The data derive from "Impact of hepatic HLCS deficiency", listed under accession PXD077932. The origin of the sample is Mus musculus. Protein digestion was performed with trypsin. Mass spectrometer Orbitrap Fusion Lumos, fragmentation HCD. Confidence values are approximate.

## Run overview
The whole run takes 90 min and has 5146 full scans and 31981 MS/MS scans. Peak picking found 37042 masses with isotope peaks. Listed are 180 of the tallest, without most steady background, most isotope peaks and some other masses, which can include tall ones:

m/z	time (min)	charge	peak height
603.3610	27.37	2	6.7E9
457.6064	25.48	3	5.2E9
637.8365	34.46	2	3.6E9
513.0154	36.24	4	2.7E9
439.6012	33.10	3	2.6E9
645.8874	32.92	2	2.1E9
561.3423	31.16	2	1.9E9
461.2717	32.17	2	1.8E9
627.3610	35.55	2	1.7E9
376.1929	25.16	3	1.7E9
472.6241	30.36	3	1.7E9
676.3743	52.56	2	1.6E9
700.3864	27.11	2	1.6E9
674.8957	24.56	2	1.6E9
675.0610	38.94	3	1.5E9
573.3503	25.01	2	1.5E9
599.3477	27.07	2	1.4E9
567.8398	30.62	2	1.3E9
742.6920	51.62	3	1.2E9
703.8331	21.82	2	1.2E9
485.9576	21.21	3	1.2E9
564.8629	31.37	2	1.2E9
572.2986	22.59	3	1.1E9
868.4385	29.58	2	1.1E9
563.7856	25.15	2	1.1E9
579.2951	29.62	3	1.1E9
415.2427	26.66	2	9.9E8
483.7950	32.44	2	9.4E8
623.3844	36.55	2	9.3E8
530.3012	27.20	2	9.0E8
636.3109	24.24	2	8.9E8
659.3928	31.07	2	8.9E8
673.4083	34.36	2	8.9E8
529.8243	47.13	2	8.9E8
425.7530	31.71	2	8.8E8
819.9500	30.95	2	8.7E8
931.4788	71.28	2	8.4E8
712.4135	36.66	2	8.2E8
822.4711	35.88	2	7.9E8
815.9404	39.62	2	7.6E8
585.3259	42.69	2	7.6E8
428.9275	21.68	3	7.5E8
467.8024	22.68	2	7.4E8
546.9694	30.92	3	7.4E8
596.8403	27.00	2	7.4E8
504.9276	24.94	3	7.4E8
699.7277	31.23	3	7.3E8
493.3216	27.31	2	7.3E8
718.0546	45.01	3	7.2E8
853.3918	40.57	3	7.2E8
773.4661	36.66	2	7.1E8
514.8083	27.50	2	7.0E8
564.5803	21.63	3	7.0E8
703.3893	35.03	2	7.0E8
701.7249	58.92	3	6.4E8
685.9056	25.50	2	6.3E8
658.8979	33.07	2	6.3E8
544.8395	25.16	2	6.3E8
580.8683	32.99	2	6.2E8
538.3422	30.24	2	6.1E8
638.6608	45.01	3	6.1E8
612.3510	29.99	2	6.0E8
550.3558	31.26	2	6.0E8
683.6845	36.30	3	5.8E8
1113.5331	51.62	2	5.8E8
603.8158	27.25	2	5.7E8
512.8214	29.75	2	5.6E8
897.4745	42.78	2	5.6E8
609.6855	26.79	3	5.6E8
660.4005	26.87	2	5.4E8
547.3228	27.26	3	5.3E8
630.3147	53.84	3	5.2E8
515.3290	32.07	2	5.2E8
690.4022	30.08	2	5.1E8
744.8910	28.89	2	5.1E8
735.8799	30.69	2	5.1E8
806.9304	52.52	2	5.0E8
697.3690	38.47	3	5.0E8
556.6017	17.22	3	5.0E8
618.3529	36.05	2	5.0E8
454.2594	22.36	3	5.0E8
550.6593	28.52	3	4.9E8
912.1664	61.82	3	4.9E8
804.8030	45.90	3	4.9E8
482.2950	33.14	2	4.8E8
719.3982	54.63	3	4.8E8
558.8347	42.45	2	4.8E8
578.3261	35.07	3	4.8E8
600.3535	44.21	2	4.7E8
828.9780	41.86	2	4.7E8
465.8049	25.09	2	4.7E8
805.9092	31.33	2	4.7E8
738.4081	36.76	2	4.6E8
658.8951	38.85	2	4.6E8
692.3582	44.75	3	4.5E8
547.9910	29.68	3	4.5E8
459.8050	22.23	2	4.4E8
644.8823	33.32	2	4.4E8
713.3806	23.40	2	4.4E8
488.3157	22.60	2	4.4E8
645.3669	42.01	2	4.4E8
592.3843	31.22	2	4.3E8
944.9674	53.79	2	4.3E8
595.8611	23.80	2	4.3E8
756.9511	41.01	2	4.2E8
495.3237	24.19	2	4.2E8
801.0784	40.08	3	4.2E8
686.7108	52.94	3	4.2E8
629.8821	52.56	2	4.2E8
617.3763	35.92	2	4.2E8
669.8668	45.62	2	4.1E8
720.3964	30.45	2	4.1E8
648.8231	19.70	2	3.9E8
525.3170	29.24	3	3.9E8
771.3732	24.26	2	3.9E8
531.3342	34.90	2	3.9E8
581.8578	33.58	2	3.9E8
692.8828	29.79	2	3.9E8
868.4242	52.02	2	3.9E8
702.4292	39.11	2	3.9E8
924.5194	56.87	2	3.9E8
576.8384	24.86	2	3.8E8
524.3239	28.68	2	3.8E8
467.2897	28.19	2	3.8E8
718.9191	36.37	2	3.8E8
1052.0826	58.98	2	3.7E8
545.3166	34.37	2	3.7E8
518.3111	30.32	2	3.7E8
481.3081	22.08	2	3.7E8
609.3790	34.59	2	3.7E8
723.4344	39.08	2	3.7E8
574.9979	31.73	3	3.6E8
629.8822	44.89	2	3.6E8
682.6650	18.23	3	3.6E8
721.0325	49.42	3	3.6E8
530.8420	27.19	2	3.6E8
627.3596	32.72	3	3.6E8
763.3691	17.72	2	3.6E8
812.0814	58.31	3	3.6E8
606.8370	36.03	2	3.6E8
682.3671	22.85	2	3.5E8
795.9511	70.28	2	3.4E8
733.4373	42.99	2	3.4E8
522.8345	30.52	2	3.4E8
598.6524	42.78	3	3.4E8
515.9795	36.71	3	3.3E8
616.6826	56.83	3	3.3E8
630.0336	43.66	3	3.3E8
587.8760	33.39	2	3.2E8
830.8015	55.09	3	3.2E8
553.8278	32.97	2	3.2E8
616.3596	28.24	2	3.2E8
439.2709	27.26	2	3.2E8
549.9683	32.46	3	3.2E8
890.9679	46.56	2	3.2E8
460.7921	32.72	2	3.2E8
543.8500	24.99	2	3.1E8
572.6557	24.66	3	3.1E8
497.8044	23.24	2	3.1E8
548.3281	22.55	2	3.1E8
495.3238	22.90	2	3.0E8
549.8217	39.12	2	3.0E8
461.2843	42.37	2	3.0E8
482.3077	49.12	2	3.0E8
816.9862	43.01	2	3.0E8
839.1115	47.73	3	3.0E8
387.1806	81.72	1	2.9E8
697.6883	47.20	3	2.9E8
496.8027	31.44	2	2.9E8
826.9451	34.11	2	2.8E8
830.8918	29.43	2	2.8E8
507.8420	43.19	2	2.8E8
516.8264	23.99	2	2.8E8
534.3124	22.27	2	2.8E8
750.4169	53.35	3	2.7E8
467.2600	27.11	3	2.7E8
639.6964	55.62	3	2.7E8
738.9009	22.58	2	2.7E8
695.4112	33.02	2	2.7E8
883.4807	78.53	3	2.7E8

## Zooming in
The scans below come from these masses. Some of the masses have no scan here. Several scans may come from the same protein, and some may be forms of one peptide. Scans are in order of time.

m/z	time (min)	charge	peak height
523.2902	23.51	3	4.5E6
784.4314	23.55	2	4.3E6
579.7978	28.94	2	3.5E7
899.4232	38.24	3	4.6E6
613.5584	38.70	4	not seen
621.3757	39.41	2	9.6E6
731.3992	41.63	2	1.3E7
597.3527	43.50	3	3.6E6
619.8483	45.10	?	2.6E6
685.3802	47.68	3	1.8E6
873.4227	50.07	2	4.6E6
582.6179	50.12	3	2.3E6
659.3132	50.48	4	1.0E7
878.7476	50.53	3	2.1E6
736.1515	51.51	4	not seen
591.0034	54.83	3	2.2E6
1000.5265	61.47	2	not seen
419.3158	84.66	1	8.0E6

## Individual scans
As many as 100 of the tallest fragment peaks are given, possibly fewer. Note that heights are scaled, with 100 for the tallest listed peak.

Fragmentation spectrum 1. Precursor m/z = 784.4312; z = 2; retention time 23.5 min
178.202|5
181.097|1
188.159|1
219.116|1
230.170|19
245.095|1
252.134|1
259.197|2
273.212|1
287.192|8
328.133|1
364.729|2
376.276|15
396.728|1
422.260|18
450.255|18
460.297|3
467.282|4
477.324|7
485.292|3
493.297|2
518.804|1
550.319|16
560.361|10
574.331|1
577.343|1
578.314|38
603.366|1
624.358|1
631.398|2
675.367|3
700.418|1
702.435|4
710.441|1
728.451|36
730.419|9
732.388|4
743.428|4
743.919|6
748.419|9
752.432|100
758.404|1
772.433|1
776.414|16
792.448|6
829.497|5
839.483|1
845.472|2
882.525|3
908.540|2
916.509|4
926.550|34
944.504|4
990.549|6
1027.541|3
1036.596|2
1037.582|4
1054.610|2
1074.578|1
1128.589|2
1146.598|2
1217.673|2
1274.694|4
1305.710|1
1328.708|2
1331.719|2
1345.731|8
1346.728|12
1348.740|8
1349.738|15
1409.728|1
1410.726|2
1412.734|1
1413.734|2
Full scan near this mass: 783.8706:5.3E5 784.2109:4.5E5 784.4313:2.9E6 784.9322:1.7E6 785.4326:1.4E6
Possible peptides:
1) [+229.1629]-GYQPTPAM[+15.9949]TK[+229.1629] (99%)
Protein: Epidermal growth factor receptor kinase substrate 8-like protein 2 (Eps8l2, Q99K30)
Fragment assignments: 230.170 = tag ion, 259.197 = a1+, 287.192 = b1+, 364.729 = y5-CH4SO++, 376.276 = y1+, 396.728 = y5++, 422.260 = a2+, 450.255 = b2+, 460.297 = y2-NH3+, 477.324 = y2+, 550.319 = a3+, 560.361 = y3-CH4SO+, 578.314 = b3+, 624.358 = y3+, 631.398 = y4-CH4SO+, 675.367 = b4+, 728.451 = y5-CH4SO+, 748.419 = a5+, 752.432 = precursor-CH4SO++, 758.404 = b5-H2O+, 776.414 = b5+, 792.448 = y5+, 829.497 = y6-CH4SO+, 916.509 = a7+, 926.550 = y7-CH4SO+, 944.504 = b7+, 990.549 = y7+, 1027.541 = b8-CH4SO+, 1054.610 = y8-CH4SO+, 1128.589 = b9-CH4SO+, 1217.673 = y9-CH4SO+

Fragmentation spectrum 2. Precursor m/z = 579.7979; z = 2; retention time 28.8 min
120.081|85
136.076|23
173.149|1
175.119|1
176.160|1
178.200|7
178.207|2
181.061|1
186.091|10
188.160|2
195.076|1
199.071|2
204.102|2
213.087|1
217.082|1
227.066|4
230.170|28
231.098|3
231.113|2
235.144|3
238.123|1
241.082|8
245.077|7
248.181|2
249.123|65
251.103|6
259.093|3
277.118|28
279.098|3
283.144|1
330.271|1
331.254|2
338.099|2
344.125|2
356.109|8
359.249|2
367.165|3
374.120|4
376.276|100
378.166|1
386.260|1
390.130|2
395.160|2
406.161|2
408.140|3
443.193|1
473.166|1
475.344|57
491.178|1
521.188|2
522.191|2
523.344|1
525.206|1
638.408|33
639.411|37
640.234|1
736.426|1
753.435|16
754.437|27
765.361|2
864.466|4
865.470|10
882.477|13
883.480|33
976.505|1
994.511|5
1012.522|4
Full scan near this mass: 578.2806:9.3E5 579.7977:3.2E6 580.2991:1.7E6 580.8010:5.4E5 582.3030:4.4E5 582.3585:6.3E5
Possible peptides:
1) FEEDYVK[+229.1629] (95%)
Protein: Sulfotransferase 1 family member D1 (Sult1d1, Q3UZZ6)
Fragment assignments: 120.081 = Imm-F, 136.076 = Imm-Y, 217.082 = internal ED-CO, 227.066 = internal ED-H2O, 230.170 = tag ion, 231.098 = internal EE-CO, 241.082 = internal EE-H2O, 245.077 = internal ED, 249.123 = a2+, 251.103 = internal DY-CO, 259.093 = internal EE, 277.118 = b2+, 279.098 = internal DY, 356.109 = internal EED-H2O, 359.249 = y1-NH3+, 374.120 = internal EED, 376.276 = y1+, 378.166 = a3+, 390.130 = internal EDY-H2O, 406.161 = b3+, 408.140 = internal EDY, 475.344 = y2+, 521.188 = b4+, 638.408 = y3+, 753.435 = y4+, 864.466 = y5-H2O+, 882.477 = y5+

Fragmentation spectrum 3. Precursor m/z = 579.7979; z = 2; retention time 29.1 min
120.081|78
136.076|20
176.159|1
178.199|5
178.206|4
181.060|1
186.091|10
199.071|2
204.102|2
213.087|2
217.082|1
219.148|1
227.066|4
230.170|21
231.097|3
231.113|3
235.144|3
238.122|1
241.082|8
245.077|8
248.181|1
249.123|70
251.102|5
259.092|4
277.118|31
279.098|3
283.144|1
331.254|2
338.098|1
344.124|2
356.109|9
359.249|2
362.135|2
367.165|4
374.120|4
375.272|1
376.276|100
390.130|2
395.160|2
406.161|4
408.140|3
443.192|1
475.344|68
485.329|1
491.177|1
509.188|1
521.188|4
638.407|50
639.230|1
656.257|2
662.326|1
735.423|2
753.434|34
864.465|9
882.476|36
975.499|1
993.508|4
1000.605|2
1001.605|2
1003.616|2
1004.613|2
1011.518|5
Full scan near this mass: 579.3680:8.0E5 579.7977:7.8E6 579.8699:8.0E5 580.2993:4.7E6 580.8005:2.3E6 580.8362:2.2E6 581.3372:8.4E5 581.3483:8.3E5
Same precursor as scan 2 and at about the same time. The peaks in common include scan 2's b2+, b3+, b4+, y1+, y2+, y3+, y4+ and y5+.
Possible peptides:
1) FEEDYVK[+229.1629] (99%)
Protein: Sulfotransferase 1 family member D1 (Sult1d1, Q3UZZ6)
Fragment assignments: 120.081 = Imm-F, 136.076 = Imm-Y, 217.082 = internal ED-CO, 227.066 = internal ED-H2O, 230.170 = tag ion, 231.097 = internal EE-CO, 241.082 = internal EE-H2O, 245.077 = internal ED, 249.123 = a2+, 251.102 = internal DY-CO, 259.092 = internal EE, 277.118 = b2+, 279.098 = internal DY, 356.109 = internal EED-H2O, 359.249 = y1-NH3+, 374.120 = internal EED, 376.276 = y1+, 390.130 = internal EDY-H2O, 406.161 = b3+, 408.140 = internal EDY, 475.344 = y2+, 521.188 = b4+, 638.407 = y3+, 735.423 = y4-H2O+, 753.434 = y4+, 864.465 = y5-H2O+, 882.476 = y5+, 993.508 = y6-H2O+, 1011.518 = y6+

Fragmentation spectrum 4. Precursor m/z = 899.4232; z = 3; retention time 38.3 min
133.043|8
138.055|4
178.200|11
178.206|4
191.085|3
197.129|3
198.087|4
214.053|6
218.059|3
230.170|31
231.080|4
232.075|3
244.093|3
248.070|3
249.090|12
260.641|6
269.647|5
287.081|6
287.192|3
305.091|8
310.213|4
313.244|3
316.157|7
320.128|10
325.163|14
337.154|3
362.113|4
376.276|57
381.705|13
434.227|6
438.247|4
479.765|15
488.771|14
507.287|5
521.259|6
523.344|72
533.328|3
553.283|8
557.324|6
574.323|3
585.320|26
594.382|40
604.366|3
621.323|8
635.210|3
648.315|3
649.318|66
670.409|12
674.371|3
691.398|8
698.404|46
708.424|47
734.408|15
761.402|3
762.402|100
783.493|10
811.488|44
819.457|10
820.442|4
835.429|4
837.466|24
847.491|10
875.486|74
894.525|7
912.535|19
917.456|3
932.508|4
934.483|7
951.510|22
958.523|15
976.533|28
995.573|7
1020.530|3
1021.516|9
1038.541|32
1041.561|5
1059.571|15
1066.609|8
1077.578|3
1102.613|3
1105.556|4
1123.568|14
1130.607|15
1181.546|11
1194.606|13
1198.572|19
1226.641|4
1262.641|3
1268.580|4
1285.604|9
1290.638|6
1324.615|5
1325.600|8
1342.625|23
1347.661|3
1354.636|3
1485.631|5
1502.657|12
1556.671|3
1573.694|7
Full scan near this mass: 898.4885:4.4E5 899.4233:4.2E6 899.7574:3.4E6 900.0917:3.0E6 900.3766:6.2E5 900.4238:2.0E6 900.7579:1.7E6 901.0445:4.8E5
Possible peptides:
1) [+229.1629]-GM[+15.9949]SQLITM[+15.9949]AC[+57.0215]GSC[+57.0215]SNENAFK[+229.1629] (99%)
Protein: 4-aminobutyrate aminotransferase, mitochondrial (Abat, P61922)
Fragment assignments: 133.043 = Imm-C(cam), 218.059 = internal C[+57.0215]G, 230.170 = tag ion, 231.080 = internal TM[+15.9949]-H2O, 232.075 = internal AC[+57.0215], 244.093 = internal NE, 248.070 = internal SC[+57.0215], 249.090 = internal TM[+15.9949], 287.081 = internal C[+57.0215]GS-H2O, 287.192 = b1+, 305.091 = internal C[+57.0215]GS, 320.128 = internal TM[+15.9949]A, 362.113 = internal C[+57.0215]SN, 376.276 = y1+, 434.227 = b2+, 521.259 = b3+, 523.344 = y2+, 585.320 = b4-CH4SO+, 594.382 = y3+, 621.323 = a4+, 649.318 = b4+, 691.398 = y4-NH3+, 698.404 = b5-CH4SO+, 708.424 = y4+, 734.408 = a5+, 762.402 = b5+, 811.488 = b6-CH4SO+, 819.457 = y5-H2O+, 820.442 = y5-NH3+, 837.466 = y5+, 847.491 = a6+, 875.486 = b6+, 912.535 = b7-CH4SO+, 934.483 = y6-NH3+, 951.510 = y6+, 958.523 = b7-H2O+, 976.533 = b7+, 1020.530 = y7-H2O+, 1021.516 = y7-NH3+, 1038.541 = y7+, 1059.571 = b8-CH4SO+, 1105.556 = b8-H2O+, 1123.568 = b8+, 1130.607 = b9-CH4SO+, 1181.546 = y8-NH3+, 1194.606 = b9+, 1198.572 = y8+, 1268.580 = y9-NH3+, 1285.604 = y9+, 1290.638 = b10-CH4SO+, 1324.615 = y10-H2O+, 1325.600 = y10-NH3+, 1342.625 = y10+, 1347.661 = b11-CH4SO+, 1354.636 = b10+, 1485.631 = y11-NH3+, 1502.657 = y11+, 1556.671 = y12-NH3+, 1573.694 = y12+

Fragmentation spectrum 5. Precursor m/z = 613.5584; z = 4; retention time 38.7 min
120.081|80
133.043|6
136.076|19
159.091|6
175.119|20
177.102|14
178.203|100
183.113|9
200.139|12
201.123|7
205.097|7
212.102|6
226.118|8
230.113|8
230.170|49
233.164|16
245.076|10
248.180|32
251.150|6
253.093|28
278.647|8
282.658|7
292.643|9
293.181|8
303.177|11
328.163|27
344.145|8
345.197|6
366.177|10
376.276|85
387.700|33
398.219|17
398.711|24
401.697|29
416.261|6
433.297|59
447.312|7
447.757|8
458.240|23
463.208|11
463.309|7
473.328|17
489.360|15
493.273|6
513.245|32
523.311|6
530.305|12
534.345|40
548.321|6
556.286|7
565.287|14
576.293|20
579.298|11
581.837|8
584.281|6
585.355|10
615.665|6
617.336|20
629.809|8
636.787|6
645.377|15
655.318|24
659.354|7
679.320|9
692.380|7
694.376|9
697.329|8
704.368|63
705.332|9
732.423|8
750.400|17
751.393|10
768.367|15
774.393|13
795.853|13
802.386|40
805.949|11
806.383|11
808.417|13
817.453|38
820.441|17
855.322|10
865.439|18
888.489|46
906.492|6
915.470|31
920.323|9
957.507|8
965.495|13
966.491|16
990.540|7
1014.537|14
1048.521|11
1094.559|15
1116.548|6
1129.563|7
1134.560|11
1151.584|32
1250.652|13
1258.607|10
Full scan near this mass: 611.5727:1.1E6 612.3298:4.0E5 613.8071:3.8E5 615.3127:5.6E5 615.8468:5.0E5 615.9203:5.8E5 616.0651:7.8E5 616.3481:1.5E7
Possible peptides:
1) [+229.1629]-HGC[+57.0215]AFLVDEVQTGGGC[+57.0215]TGK[+229.1629] (99%)
Protein: 4-aminobutyrate aminotransferase, mitochondrial (Abat, P61922)
Fragment assignments: 120.081 = Imm-F, 133.043 = Imm-C(cam), 230.170 = tag ion, 292.643 = b3++, 328.163 = b4++, 344.145 = internal VDE, 376.276 = y1+, 401.697 = b5++, 433.297 = y2+, 458.240 = b6++, 534.345 = y3+, 556.286 = a3+, 565.287 = b8++, 584.281 = b3+, 629.809 = b9++, 655.318 = b4+, 694.376 = y4+, 751.393 = y5+, 774.393 = a5+, 802.386 = b5+, 808.417 = y6+, 865.439 = y7+, 915.470 = b6+, 966.491 = y8+, 1014.537 = b7+, 1129.563 = b8+, 1258.607 = b9+

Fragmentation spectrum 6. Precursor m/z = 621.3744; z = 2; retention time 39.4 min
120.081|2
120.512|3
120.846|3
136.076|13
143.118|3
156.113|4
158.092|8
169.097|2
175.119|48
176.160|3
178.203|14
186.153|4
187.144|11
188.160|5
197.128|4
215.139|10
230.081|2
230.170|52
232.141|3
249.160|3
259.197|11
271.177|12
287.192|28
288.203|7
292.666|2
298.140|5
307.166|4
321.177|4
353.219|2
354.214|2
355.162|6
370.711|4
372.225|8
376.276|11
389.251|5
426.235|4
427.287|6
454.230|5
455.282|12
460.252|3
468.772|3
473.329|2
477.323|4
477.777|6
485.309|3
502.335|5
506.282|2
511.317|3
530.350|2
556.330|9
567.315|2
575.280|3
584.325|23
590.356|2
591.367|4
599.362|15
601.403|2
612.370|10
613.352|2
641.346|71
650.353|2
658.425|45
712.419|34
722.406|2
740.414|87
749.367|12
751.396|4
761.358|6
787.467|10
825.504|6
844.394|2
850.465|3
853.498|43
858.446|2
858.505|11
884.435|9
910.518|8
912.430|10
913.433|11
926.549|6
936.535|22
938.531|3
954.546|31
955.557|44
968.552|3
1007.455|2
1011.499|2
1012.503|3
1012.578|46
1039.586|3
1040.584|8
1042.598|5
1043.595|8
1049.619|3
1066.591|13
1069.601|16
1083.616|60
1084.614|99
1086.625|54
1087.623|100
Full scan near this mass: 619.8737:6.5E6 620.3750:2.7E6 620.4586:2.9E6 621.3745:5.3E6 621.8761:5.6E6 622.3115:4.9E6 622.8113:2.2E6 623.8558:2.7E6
Possible peptides:
1) [+229.1629]-GPAEGVLTLR (99%)
Protein: Epidermal growth factor receptor kinase substrate 8-like protein 2 (Eps8l2, Q99K30)
Fragment assignments: 158.092 = y1-NH3+, 169.097 = internal PA, 175.119 = y1+, 187.144 = internal LT-CO, 197.128 = internal LT-H2O, 215.139 = internal LT, 230.170 = tag ion, 259.197 = a1+, 271.177 = y2-NH3+, 287.192 = b1+, 288.203 = y2+, 298.140 = internal PAE, 355.162 = internal PAEG, 372.225 = y3-NH3+, 389.251 = y3+, 427.287 = a3+, 454.230 = internal PAEGV, 455.282 = b3+, 485.309 = y4-NH3+, 502.335 = y4+, 556.330 = a4+, 567.315 = internal PAEGVL, 584.325 = b4+, 601.403 = y5+, 612.370 = precursor-H2O++, 613.352 = a5+, 641.346 = b5+, 658.425 = y6+, 712.419 = a6+, 722.406 = b6-H2O+, 740.414 = b6+, 787.467 = y7+, 825.504 = a7+, 853.498 = b7+, 858.505 = y8+, 926.549 = a8+, 936.535 = b8-H2O+, 938.531 = y9-NH3+, 954.546 = b8+, 955.557 = y9+, 1049.619 = b9-H2O+
Looks chimeric with: [+229.1629]-FEEGGYVVC[+57.0215]NTK[+229.1629], charge 3, m/z 620.99; its peaks: 376.276 = y1+, 477.323 = y2+, 506.282 = b2+, 591.367 = y3+, 749.367 = b5+, 751.396 = y4+, 850.465 = y5+, 912.430 = b6+, 1011.499 = b7+

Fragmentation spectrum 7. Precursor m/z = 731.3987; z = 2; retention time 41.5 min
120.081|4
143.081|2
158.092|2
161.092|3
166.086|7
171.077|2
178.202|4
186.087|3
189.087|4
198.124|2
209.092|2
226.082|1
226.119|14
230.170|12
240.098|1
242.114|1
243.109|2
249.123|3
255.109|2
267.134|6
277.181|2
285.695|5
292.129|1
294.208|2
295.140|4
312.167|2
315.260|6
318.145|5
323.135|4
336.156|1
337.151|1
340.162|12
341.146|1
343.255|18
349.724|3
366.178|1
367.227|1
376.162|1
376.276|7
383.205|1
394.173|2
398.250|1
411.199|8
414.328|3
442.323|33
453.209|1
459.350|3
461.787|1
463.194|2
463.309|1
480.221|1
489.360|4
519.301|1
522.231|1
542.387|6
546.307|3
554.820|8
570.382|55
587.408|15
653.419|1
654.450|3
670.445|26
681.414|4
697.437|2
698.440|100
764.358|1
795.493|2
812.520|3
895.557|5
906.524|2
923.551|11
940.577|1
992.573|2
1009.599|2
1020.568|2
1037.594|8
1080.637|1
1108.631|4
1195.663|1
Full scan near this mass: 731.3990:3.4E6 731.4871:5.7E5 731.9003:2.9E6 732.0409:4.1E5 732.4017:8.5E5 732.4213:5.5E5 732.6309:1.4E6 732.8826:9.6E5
Possible peptides:
1) [+229.1629]-LVQQPQNASTF (99%)
Protein: 4-aminobutyrate aminotransferase, mitochondrial (Abat, P61922)
Fragment assignments: 120.081 = Imm-F, 158.092 = internal NA-CO, 161.092 = internal ST-CO, 166.086 = y1+, 171.077 = internal ST-H2O, 186.087 = internal NA, 189.087 = internal ST, 198.124 = internal QP-CO, 226.119 = internal QP, 230.170 = tag ion, 243.109 = internal QN, 249.123 = y2-H2O+, 267.134 = y2+, 315.260 = a1+, 336.156 = y3-H2O+, 340.162 = internal PQN, 343.255 = b1+, 411.199 = internal PQNA, 414.328 = a2+, 442.323 = b2+, 542.387 = a3+, 570.382 = b3+, 670.445 = a4+, 681.414 = b4-NH3+, 698.440 = b4+, 764.358 = y7+, 795.493 = b5+, 895.557 = a6+, 906.524 = b6-NH3+, 923.551 = b6+, 1009.599 = a7+, 1020.568 = b7-NH3+, 1037.594 = b7+, 1080.637 = a8+, 1108.631 = b8+, 1195.663 = b9+

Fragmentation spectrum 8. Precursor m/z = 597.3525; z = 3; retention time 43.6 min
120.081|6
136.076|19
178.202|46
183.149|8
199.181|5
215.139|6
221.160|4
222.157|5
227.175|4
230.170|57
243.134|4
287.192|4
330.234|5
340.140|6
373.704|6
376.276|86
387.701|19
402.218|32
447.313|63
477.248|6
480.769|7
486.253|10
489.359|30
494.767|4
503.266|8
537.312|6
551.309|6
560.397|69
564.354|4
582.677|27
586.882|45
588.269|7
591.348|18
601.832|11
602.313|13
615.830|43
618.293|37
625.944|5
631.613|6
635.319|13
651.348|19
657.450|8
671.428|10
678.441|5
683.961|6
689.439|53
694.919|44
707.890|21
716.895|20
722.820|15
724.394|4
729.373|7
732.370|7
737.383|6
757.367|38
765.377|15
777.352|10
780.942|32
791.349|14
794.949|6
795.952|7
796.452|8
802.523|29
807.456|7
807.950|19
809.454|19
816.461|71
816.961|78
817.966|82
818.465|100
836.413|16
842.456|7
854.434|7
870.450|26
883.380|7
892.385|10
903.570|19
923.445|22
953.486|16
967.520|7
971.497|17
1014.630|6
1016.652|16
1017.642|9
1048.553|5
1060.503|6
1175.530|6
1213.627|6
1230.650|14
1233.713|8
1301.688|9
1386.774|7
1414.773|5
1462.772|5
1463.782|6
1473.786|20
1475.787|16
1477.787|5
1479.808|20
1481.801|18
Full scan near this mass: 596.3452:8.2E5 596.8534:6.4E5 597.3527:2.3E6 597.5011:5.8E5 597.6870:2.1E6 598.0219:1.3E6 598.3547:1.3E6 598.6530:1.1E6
Possible peptides:
1) [+229.1629]-GDTDRLTLEALK[+229.1629] (99%)
Protein: Arpin (Arpin, Q9D0A3)
Fragment assignments: 230.170 = tag ion, 287.192 = b1+, 376.276 = y1+, 387.701 = b5++, 402.218 = b2+, 486.253 = b7-NH3++, 489.359 = y2+, 494.767 = b7++, 503.266 = b3+, 551.309 = b8++, 560.397 = y3+, 586.882 = y8++, 591.348 = precursor-H2O+++, 615.830 = b9++, 618.293 = b4+, 651.348 = b10++, 671.428 = y4-H2O+, 689.439 = y4+, 694.919 = y10++, 707.890 = b11++, 757.367 = b5-NH3+, 802.523 = y5+, 870.450 = b6-NH3+, 903.570 = y6+, 971.497 = b7-NH3+, 1016.652 = y7+, 1213.627 = b9-NH3+, 1230.650 = b9+, 1301.688 = b10+, 1386.774 = a11+, 1414.773 = b11+

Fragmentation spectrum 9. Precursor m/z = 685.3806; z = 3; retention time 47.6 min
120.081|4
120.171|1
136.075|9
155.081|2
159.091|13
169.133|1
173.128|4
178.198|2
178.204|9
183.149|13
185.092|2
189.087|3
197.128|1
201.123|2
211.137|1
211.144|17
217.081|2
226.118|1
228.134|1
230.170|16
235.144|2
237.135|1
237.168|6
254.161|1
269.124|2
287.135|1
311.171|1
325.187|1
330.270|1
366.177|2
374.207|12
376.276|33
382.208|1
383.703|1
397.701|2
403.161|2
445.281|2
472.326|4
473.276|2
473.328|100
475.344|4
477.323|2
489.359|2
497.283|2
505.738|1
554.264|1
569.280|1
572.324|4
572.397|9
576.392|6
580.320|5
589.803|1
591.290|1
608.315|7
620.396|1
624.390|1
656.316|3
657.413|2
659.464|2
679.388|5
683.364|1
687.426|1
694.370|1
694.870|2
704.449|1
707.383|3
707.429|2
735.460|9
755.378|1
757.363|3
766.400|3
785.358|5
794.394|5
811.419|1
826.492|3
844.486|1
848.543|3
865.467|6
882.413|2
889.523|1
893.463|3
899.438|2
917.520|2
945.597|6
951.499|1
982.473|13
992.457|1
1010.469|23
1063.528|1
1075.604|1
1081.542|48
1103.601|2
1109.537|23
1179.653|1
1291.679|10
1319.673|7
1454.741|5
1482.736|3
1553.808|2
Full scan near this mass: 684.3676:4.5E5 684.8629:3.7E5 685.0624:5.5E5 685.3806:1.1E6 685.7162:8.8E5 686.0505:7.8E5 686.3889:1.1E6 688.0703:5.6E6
Possible peptides:
1) SEWPREPQVPLYVPK[+229.1629] (99%)
Protein: Epidermal growth factor receptor kinase substrate 8-like protein 2 (Eps8l2, Q99K30)
Fragment assignments: 136.075 = Imm-Y, 159.091 = Imm-W, 169.133 = internal VP-CO, 183.149 = internal PL-CO, 189.087 = a2+, 197.128 = internal VP, 211.144 = internal PL, 217.081 = b2+, 226.118 = internal PQ, 228.134 = internal QV, 230.170 = tag ion, 237.168 = y2++, 254.161 = internal PR, 325.187 = internal PQV, 374.207 = internal PLY, 376.276 = y1+, 403.161 = b3+, 473.276 = internal VPLY, 473.328 = y2+, 505.738 = b8++, 569.280 = internal EWPR, 572.397 = y3+, 608.315 = internal PREPQ, 656.316 = b5+, 707.383 = internal PREPQV, 735.460 = y4+, 757.363 = a6+, 785.358 = b6+, 826.492 = y12++, 848.543 = y5+, 882.413 = b7+, 945.597 = y6+, 982.473 = a8+, 992.457 = b8-H2O+, 1010.469 = b8+, 1081.542 = a9+, 1109.537 = b9+, 1291.679 = a11+, 1319.673 = b11+, 1454.741 = a12+, 1482.736 = b12+

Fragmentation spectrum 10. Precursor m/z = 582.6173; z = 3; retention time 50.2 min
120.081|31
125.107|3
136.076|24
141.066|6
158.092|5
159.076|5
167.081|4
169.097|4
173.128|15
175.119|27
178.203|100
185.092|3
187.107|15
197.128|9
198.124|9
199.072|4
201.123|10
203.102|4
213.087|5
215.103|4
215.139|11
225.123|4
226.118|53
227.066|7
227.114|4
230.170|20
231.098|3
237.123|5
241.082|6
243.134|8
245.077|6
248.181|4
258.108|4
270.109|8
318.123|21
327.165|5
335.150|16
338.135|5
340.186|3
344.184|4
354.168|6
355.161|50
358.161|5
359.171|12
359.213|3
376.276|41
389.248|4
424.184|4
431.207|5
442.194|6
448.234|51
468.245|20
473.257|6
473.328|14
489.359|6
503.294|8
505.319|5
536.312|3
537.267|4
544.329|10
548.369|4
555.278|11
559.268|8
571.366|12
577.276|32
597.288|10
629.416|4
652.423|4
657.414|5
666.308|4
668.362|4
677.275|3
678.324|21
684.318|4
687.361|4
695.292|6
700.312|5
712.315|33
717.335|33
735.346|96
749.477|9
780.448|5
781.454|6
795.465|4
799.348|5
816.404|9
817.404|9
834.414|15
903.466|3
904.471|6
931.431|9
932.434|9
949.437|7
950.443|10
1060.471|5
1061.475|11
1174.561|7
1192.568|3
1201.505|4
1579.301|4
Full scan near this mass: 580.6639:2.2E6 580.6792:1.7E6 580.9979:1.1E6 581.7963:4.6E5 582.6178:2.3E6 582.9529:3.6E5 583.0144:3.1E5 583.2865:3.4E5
Possible peptides:
1) LSPQELEDVGTELC[+57.0215]R (99%)
Protein: 60 kDa lysophospholipase (Aspg, A0JNU3)
Fragment assignments: 158.092 = y1-NH3+, 173.128 = a2+, 175.119 = y1+, 201.123 = b2+, 318.123 = y2-NH3+, 335.150 = y2+, 344.184 = internal TEL, 355.161 = internal PQE, 358.161 = internal LED, 359.171 = y6-H2O++, 431.207 = y3-NH3+, 442.194 = internal SPQE, 448.234 = y3+, 468.245 = internal PQEL, 537.267 = b5-H2O+, 555.278 = b5+, 559.268 = y4-H2O+, 577.276 = y4+, 597.288 = internal PQELE, 668.362 = b6+, 678.324 = y5+, 712.315 = internal PQELED, 717.335 = y6-H2O+, 735.346 = y6+, 816.404 = y7-H2O+, 817.404 = y7-H2O+ 13C, 834.414 = y7+, 931.431 = y8-H2O+, 932.434 = y8-H2O+ 13C, 949.437 = y8+, 1060.471 = y9-H2O+

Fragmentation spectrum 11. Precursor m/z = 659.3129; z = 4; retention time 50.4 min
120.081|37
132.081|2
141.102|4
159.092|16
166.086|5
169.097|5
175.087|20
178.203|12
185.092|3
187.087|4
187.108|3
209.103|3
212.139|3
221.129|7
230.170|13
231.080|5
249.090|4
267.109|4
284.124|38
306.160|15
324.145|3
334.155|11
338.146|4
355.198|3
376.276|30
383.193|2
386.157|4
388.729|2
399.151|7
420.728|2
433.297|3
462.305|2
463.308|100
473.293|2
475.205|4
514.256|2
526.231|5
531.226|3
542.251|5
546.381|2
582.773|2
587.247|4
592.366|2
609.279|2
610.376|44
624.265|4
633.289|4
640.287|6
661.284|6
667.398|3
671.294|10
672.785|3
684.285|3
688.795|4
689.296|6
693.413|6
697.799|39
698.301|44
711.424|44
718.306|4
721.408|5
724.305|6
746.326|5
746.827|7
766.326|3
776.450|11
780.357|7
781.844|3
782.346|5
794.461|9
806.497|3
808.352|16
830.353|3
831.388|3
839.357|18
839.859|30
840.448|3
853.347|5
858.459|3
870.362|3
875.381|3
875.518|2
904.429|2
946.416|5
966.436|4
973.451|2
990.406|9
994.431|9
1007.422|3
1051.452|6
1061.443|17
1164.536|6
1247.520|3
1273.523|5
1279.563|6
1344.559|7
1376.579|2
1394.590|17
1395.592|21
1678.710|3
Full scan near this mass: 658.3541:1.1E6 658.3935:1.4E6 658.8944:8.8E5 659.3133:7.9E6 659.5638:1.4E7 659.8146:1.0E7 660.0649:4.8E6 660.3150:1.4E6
Possible peptides:
1) FWAHEHWGLDDPADVM[+15.9949]TFSK[+229.1629] (99%)
Protein: 4-aminobutyrate aminotransferase, mitochondrial (Abat, P61922)
Fragment assignments: 120.081 = Imm-F, 141.102 = internal PA-CO, 159.092 = Imm-W, 169.097 = internal PA, 209.103 = internal AH, 230.170 = tag ion, 231.080 = internal M[+15.9949]T-H2O, 249.090 = internal M[+15.9949]T, 267.109 = internal HE, 284.124 = internal DPA, 306.160 = a2+, 324.145 = internal HW, 334.155 = b2+, 338.146 = internal AHE, 376.276 = y1+, 383.193 = internal PADV, 399.151 = internal DDPA, 420.728 = y5-H2O++, 463.308 = y2+, 475.205 = internal AHEH, 514.256 = a4+, 526.231 = b8++, 542.251 = b4+, 582.773 = b9++, 592.366 = y3-H2O+, 610.376 = y3+, 640.287 = b10++, 671.294 = b5+, 688.795 = b11-H2O++, 689.296 = b11-H2O++ 13C, 693.413 = y4-H2O+, 697.799 = b11++, 698.301 = b11++ 13C, 711.424 = y4+, 746.326 = b12++, 746.827 = b12++ 13C, 780.357 = a6+, 781.844 = b13++, 782.346 = b13++ 13C, 794.461 = y5-CH4SO+, 808.352 = b6+, 830.353 = b14-H2O++, 839.357 = b14++, 839.859 = b14++ 13C, 840.448 = y5-H2O+, 858.459 = y5+, 966.436 = a7+, 994.431 = b7+, 1051.452 = b8+, 1164.536 = b9+, 1279.563 = b10+, 1376.579 = b11-H2O+, 1394.590 = b11+, 1395.592 = b11+ 13C

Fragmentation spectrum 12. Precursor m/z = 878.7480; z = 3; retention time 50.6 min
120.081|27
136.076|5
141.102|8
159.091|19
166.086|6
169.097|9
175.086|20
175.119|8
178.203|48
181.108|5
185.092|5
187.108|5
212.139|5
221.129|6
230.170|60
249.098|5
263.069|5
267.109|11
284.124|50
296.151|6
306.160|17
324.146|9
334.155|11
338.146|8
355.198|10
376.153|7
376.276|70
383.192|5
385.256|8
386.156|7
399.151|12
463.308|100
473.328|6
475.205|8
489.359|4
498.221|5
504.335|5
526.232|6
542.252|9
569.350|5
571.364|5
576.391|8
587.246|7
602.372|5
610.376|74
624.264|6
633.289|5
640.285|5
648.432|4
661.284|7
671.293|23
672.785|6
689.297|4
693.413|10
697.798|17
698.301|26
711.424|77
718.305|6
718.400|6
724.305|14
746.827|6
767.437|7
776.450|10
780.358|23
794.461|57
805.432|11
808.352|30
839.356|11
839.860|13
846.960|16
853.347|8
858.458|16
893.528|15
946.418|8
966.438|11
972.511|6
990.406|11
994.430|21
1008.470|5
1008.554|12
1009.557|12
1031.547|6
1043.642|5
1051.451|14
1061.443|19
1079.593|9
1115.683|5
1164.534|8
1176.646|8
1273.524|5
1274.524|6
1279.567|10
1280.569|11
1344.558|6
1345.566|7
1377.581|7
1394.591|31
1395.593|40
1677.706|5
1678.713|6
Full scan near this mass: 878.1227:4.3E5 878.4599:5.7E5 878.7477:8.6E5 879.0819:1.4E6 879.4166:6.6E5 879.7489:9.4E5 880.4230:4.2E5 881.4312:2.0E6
Same neutral mass as scan 11, at another charge and at about the same time. Shared peaks include scan 11's b11+, b11++, b14++, y1+, y2+, y3+, y4+ and y5+.
Possible peptides:
1) FWAHEHWGLDDPADVM[+15.9949]TFSK[+229.1629] (99%)
Protein: 4-aminobutyrate aminotransferase, mitochondrial (Abat, P61922)
Fragment assignments: 120.081 = Imm-F, 141.102 = internal PA-CO, 159.091 = Imm-W, 169.097 = internal PA, 230.170 = tag ion, 249.098 = internal HE-H2O, 267.109 = internal HE, 284.124 = internal DPA, 296.151 = internal HW-CO, 306.160 = a2+, 324.146 = internal HW, 334.155 = b2+, 338.146 = internal AHE, 376.276 = y1+, 383.192 = internal PADV, 399.151 = internal DDPA, 463.308 = y2+, 475.205 = internal AHEH, 526.232 = b8++, 542.252 = b4+, 610.376 = y3+, 640.285 = b10++, 671.293 = b5+, 693.413 = y4-H2O+, 697.798 = b11++, 698.301 = b11++ 13C, 711.424 = y4+, 780.358 = a6+, 794.461 = y5-CH4SO+, 808.352 = b6+, 839.356 = b14++, 839.860 = b14++ 13C, 858.458 = y5+, 893.528 = y6-CH4SO+, 966.438 = a7+, 994.430 = b7+, 1008.554 = y7-CH4SO+, 1009.557 = y7-CH4SO+ 13C, 1051.451 = b8+, 1079.593 = y8-CH4SO+, 1164.534 = b9+, 1176.646 = y9-CH4SO+, 1279.567 = b10+, 1280.569 = b10+ 13C, 1394.591 = b11+, 1395.593 = b11+ 13C, 1677.706 = b14+, 1678.713 = b14+ 13C

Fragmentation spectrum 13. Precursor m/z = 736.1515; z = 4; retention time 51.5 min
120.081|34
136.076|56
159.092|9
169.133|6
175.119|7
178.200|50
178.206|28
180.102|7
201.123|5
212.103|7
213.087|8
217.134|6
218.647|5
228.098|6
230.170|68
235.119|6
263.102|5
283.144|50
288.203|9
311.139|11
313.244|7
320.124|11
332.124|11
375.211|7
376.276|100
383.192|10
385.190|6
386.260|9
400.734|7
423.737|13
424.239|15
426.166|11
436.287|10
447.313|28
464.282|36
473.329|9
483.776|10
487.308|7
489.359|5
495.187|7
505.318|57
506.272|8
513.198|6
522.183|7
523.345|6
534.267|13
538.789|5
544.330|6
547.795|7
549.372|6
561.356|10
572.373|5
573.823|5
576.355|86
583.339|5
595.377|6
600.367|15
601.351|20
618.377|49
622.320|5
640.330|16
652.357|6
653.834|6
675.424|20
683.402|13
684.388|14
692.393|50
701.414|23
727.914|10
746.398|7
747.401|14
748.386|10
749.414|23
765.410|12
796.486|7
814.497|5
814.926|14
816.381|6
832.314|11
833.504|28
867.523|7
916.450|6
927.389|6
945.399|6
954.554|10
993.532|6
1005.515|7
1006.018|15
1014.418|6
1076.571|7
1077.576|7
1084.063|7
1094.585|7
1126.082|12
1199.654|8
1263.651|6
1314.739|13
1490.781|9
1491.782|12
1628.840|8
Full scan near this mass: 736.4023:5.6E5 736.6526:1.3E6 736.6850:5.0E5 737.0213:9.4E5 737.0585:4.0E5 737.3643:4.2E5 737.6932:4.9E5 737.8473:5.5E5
Possible peptides: unassigned

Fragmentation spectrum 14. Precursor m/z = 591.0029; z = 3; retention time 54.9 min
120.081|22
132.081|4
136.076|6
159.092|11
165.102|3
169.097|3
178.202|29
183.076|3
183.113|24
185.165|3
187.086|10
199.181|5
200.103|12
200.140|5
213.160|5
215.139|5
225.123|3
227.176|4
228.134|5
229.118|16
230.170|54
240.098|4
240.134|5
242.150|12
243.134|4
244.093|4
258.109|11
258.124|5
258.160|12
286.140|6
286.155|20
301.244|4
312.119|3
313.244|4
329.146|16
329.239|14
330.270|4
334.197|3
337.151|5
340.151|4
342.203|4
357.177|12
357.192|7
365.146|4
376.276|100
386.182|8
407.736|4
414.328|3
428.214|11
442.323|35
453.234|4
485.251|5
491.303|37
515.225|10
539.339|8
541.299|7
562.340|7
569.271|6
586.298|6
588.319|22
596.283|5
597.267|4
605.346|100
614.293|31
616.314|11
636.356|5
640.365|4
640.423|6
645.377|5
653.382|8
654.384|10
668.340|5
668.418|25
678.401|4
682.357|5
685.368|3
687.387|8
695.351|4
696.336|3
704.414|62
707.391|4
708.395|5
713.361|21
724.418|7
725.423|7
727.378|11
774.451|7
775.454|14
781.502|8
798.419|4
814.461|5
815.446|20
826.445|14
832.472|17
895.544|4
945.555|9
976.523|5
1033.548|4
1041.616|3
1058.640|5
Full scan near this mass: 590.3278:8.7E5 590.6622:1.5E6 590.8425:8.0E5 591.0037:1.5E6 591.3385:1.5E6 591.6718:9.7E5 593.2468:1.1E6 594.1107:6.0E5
Possible peptides:
1) VWAQEVLLQVNDK[+229.1629] (99%)
Protein: Epidermal growth factor receptor kinase substrate 8-like protein 2 (Eps8l2, Q99K30)
Fragment assignments: 159.092 = Imm-W, 185.165 = internal VL-CO, 199.181 = internal LL-CO, 200.103 = internal AQ, 200.140 = internal QV-CO, 213.160 = internal VL, 227.176 = internal LL, 228.134 = internal QV, 229.118 = internal EV, 230.170 = tag ion, 240.098 = internal QE-H2O, 242.150 = internal LQ, 258.109 = internal QE, 258.124 = internal WA, 258.160 = a2+, 286.155 = b2+, 329.146 = internal AQE, 342.203 = internal EVL, 357.177 = internal QEV, 357.192 = b3+, 376.276 = y1+, 386.182 = internal WAQ, 407.736 = y5-H2O++, 428.214 = internal AQEV, 485.251 = b4+, 491.303 = y2+, 515.225 = internal WAQE, 586.298 = a5+, 588.319 = y3-NH3+, 596.283 = b5-H2O+, 597.267 = b5-NH3+, 605.346 = y3+, 614.293 = b5+, 685.368 = a6+, 687.387 = y4-NH3+, 695.351 = b6-H2O+, 696.336 = b6-NH3+, 704.414 = y4+, 713.361 = b6+, 814.461 = y5-H2O+, 815.446 = y5-NH3+, 826.445 = b7+, 832.472 = y5+, 945.555 = y6+, 1041.616 = y7-NH3+, 1058.640 = y7+

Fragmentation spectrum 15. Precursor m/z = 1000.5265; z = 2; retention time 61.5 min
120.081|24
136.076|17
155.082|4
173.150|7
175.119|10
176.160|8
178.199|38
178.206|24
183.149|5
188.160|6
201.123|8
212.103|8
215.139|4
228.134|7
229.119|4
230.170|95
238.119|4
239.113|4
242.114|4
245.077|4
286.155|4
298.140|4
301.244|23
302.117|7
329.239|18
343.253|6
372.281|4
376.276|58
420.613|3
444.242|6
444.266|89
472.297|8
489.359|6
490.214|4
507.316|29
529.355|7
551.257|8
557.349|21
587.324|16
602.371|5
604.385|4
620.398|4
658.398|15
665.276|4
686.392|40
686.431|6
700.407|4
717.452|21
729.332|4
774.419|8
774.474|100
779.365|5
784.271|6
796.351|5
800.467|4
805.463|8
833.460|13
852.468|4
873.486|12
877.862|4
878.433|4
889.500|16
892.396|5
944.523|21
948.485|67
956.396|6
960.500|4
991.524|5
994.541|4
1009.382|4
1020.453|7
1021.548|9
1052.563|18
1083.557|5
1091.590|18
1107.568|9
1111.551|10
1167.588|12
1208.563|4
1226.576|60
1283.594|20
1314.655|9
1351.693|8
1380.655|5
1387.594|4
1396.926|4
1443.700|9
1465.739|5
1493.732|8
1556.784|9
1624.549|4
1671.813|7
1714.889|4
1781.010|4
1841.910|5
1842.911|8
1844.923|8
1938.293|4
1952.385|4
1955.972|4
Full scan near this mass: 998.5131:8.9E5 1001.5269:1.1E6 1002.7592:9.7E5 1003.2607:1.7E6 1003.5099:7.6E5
Possible peptides:
1) [+229.1629]-VDIEFDYDGPLMK[+229.1629] (99%)
Protein: 4-aminobutyrate aminotransferase, mitochondrial (Abat, P61922)
Fragment assignments: 120.081 = Imm-F, 136.076 = Imm-Y, 155.082 = internal GP, 201.123 = internal DI-CO, 229.119 = internal DI, 230.170 = tag ion, 301.244 = a1+, 329.239 = b1+, 376.276 = y1+, 444.266 = b2+, 507.316 = y2+, 529.355 = a3+, 557.349 = b3+, 620.398 = y3+, 658.398 = a4+, 686.392 = b4+, 717.452 = y4+, 774.474 = y5+, 805.463 = a5+, 833.460 = b5+, 889.500 = y6+, 948.485 = b6+, 991.524 = precursor-H2O++, 1052.563 = y7+, 1083.557 = a7+, 1111.551 = b7+, 1167.588 = y8+, 1208.563 = b8-H2O+, 1226.576 = b8+, 1283.594 = b9+, 1314.655 = y9+, 1380.655 = b10+, 1443.700 = y10+, 1465.739 = a11+, 1493.732 = b11+, 1556.784 = y11+, 1671.813 = y12+

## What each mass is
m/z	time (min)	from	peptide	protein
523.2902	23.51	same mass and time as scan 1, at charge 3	[+229.1629]-GYQPTPAM[+15.9949]TK[+229.1629]	Eps8l2
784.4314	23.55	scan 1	[+229.1629]-GYQPTPAM[+15.9949]TK[+229.1629]	Eps8l2
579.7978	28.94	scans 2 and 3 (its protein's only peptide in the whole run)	FEEDYVK[+229.1629]	Sult1d1 (rests on one peptide)
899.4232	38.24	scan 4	[+229.1629]-GM[+15.9949]SQLITM[+15.9949]AC[+57.0215]GSC[+57.0215]SNENAFK[+229.1629]	Abat
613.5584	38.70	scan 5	[+229.1629]-HGC[+57.0215]AFLVDEVQTGGGC[+57.0215]TGK[+229.1629]	Abat
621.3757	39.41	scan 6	[+229.1629]-GPAEGVLTLR	Eps8l2
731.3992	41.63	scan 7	[+229.1629]-LVQQPQNASTF	Abat
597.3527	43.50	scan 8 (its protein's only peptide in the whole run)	[+229.1629]-GDTDRLTLEALK[+229.1629]	Arpin (rests on one peptide)
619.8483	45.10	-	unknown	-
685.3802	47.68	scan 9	SEWPREPQVPLYVPK[+229.1629]	Eps8l2
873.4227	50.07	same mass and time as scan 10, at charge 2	LSPQELEDVGTELC[+57.0215]R	Aspg
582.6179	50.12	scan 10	LSPQELEDVGTELC[+57.0215]R	Aspg
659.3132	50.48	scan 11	FWAHEHWGLDDPADVM[+15.9949]TFSK[+229.1629]	Abat
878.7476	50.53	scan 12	FWAHEHWGLDDPADVM[+15.9949]TFSK[+229.1629]	Abat
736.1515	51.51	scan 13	unknown	-
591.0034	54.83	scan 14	VWAQEVLLQVNDK[+229.1629]	Eps8l2
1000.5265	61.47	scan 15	[+229.1629]-VDIEFDYDGPLMK[+229.1629]	Abat
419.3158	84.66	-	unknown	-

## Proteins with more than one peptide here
- Scans 1, 6, 9 and 14: 4 peptides of Epidermal growth factor receptor kinase substrate 8-like protein 2 (Eps8l2, Q99K30). These scans cover residues 87-99, 299-308, 407-421 and 489-498 of its 729 residues.
- Scans 4, 5, 7, 11, 12 and 15: 5 peptides of 4-aminobutyrate aminotransferase, mitochondrial (Abat, P61922). These scans cover residues 35-47, 115-125, 154-173 and 319-357 of its 500 residues.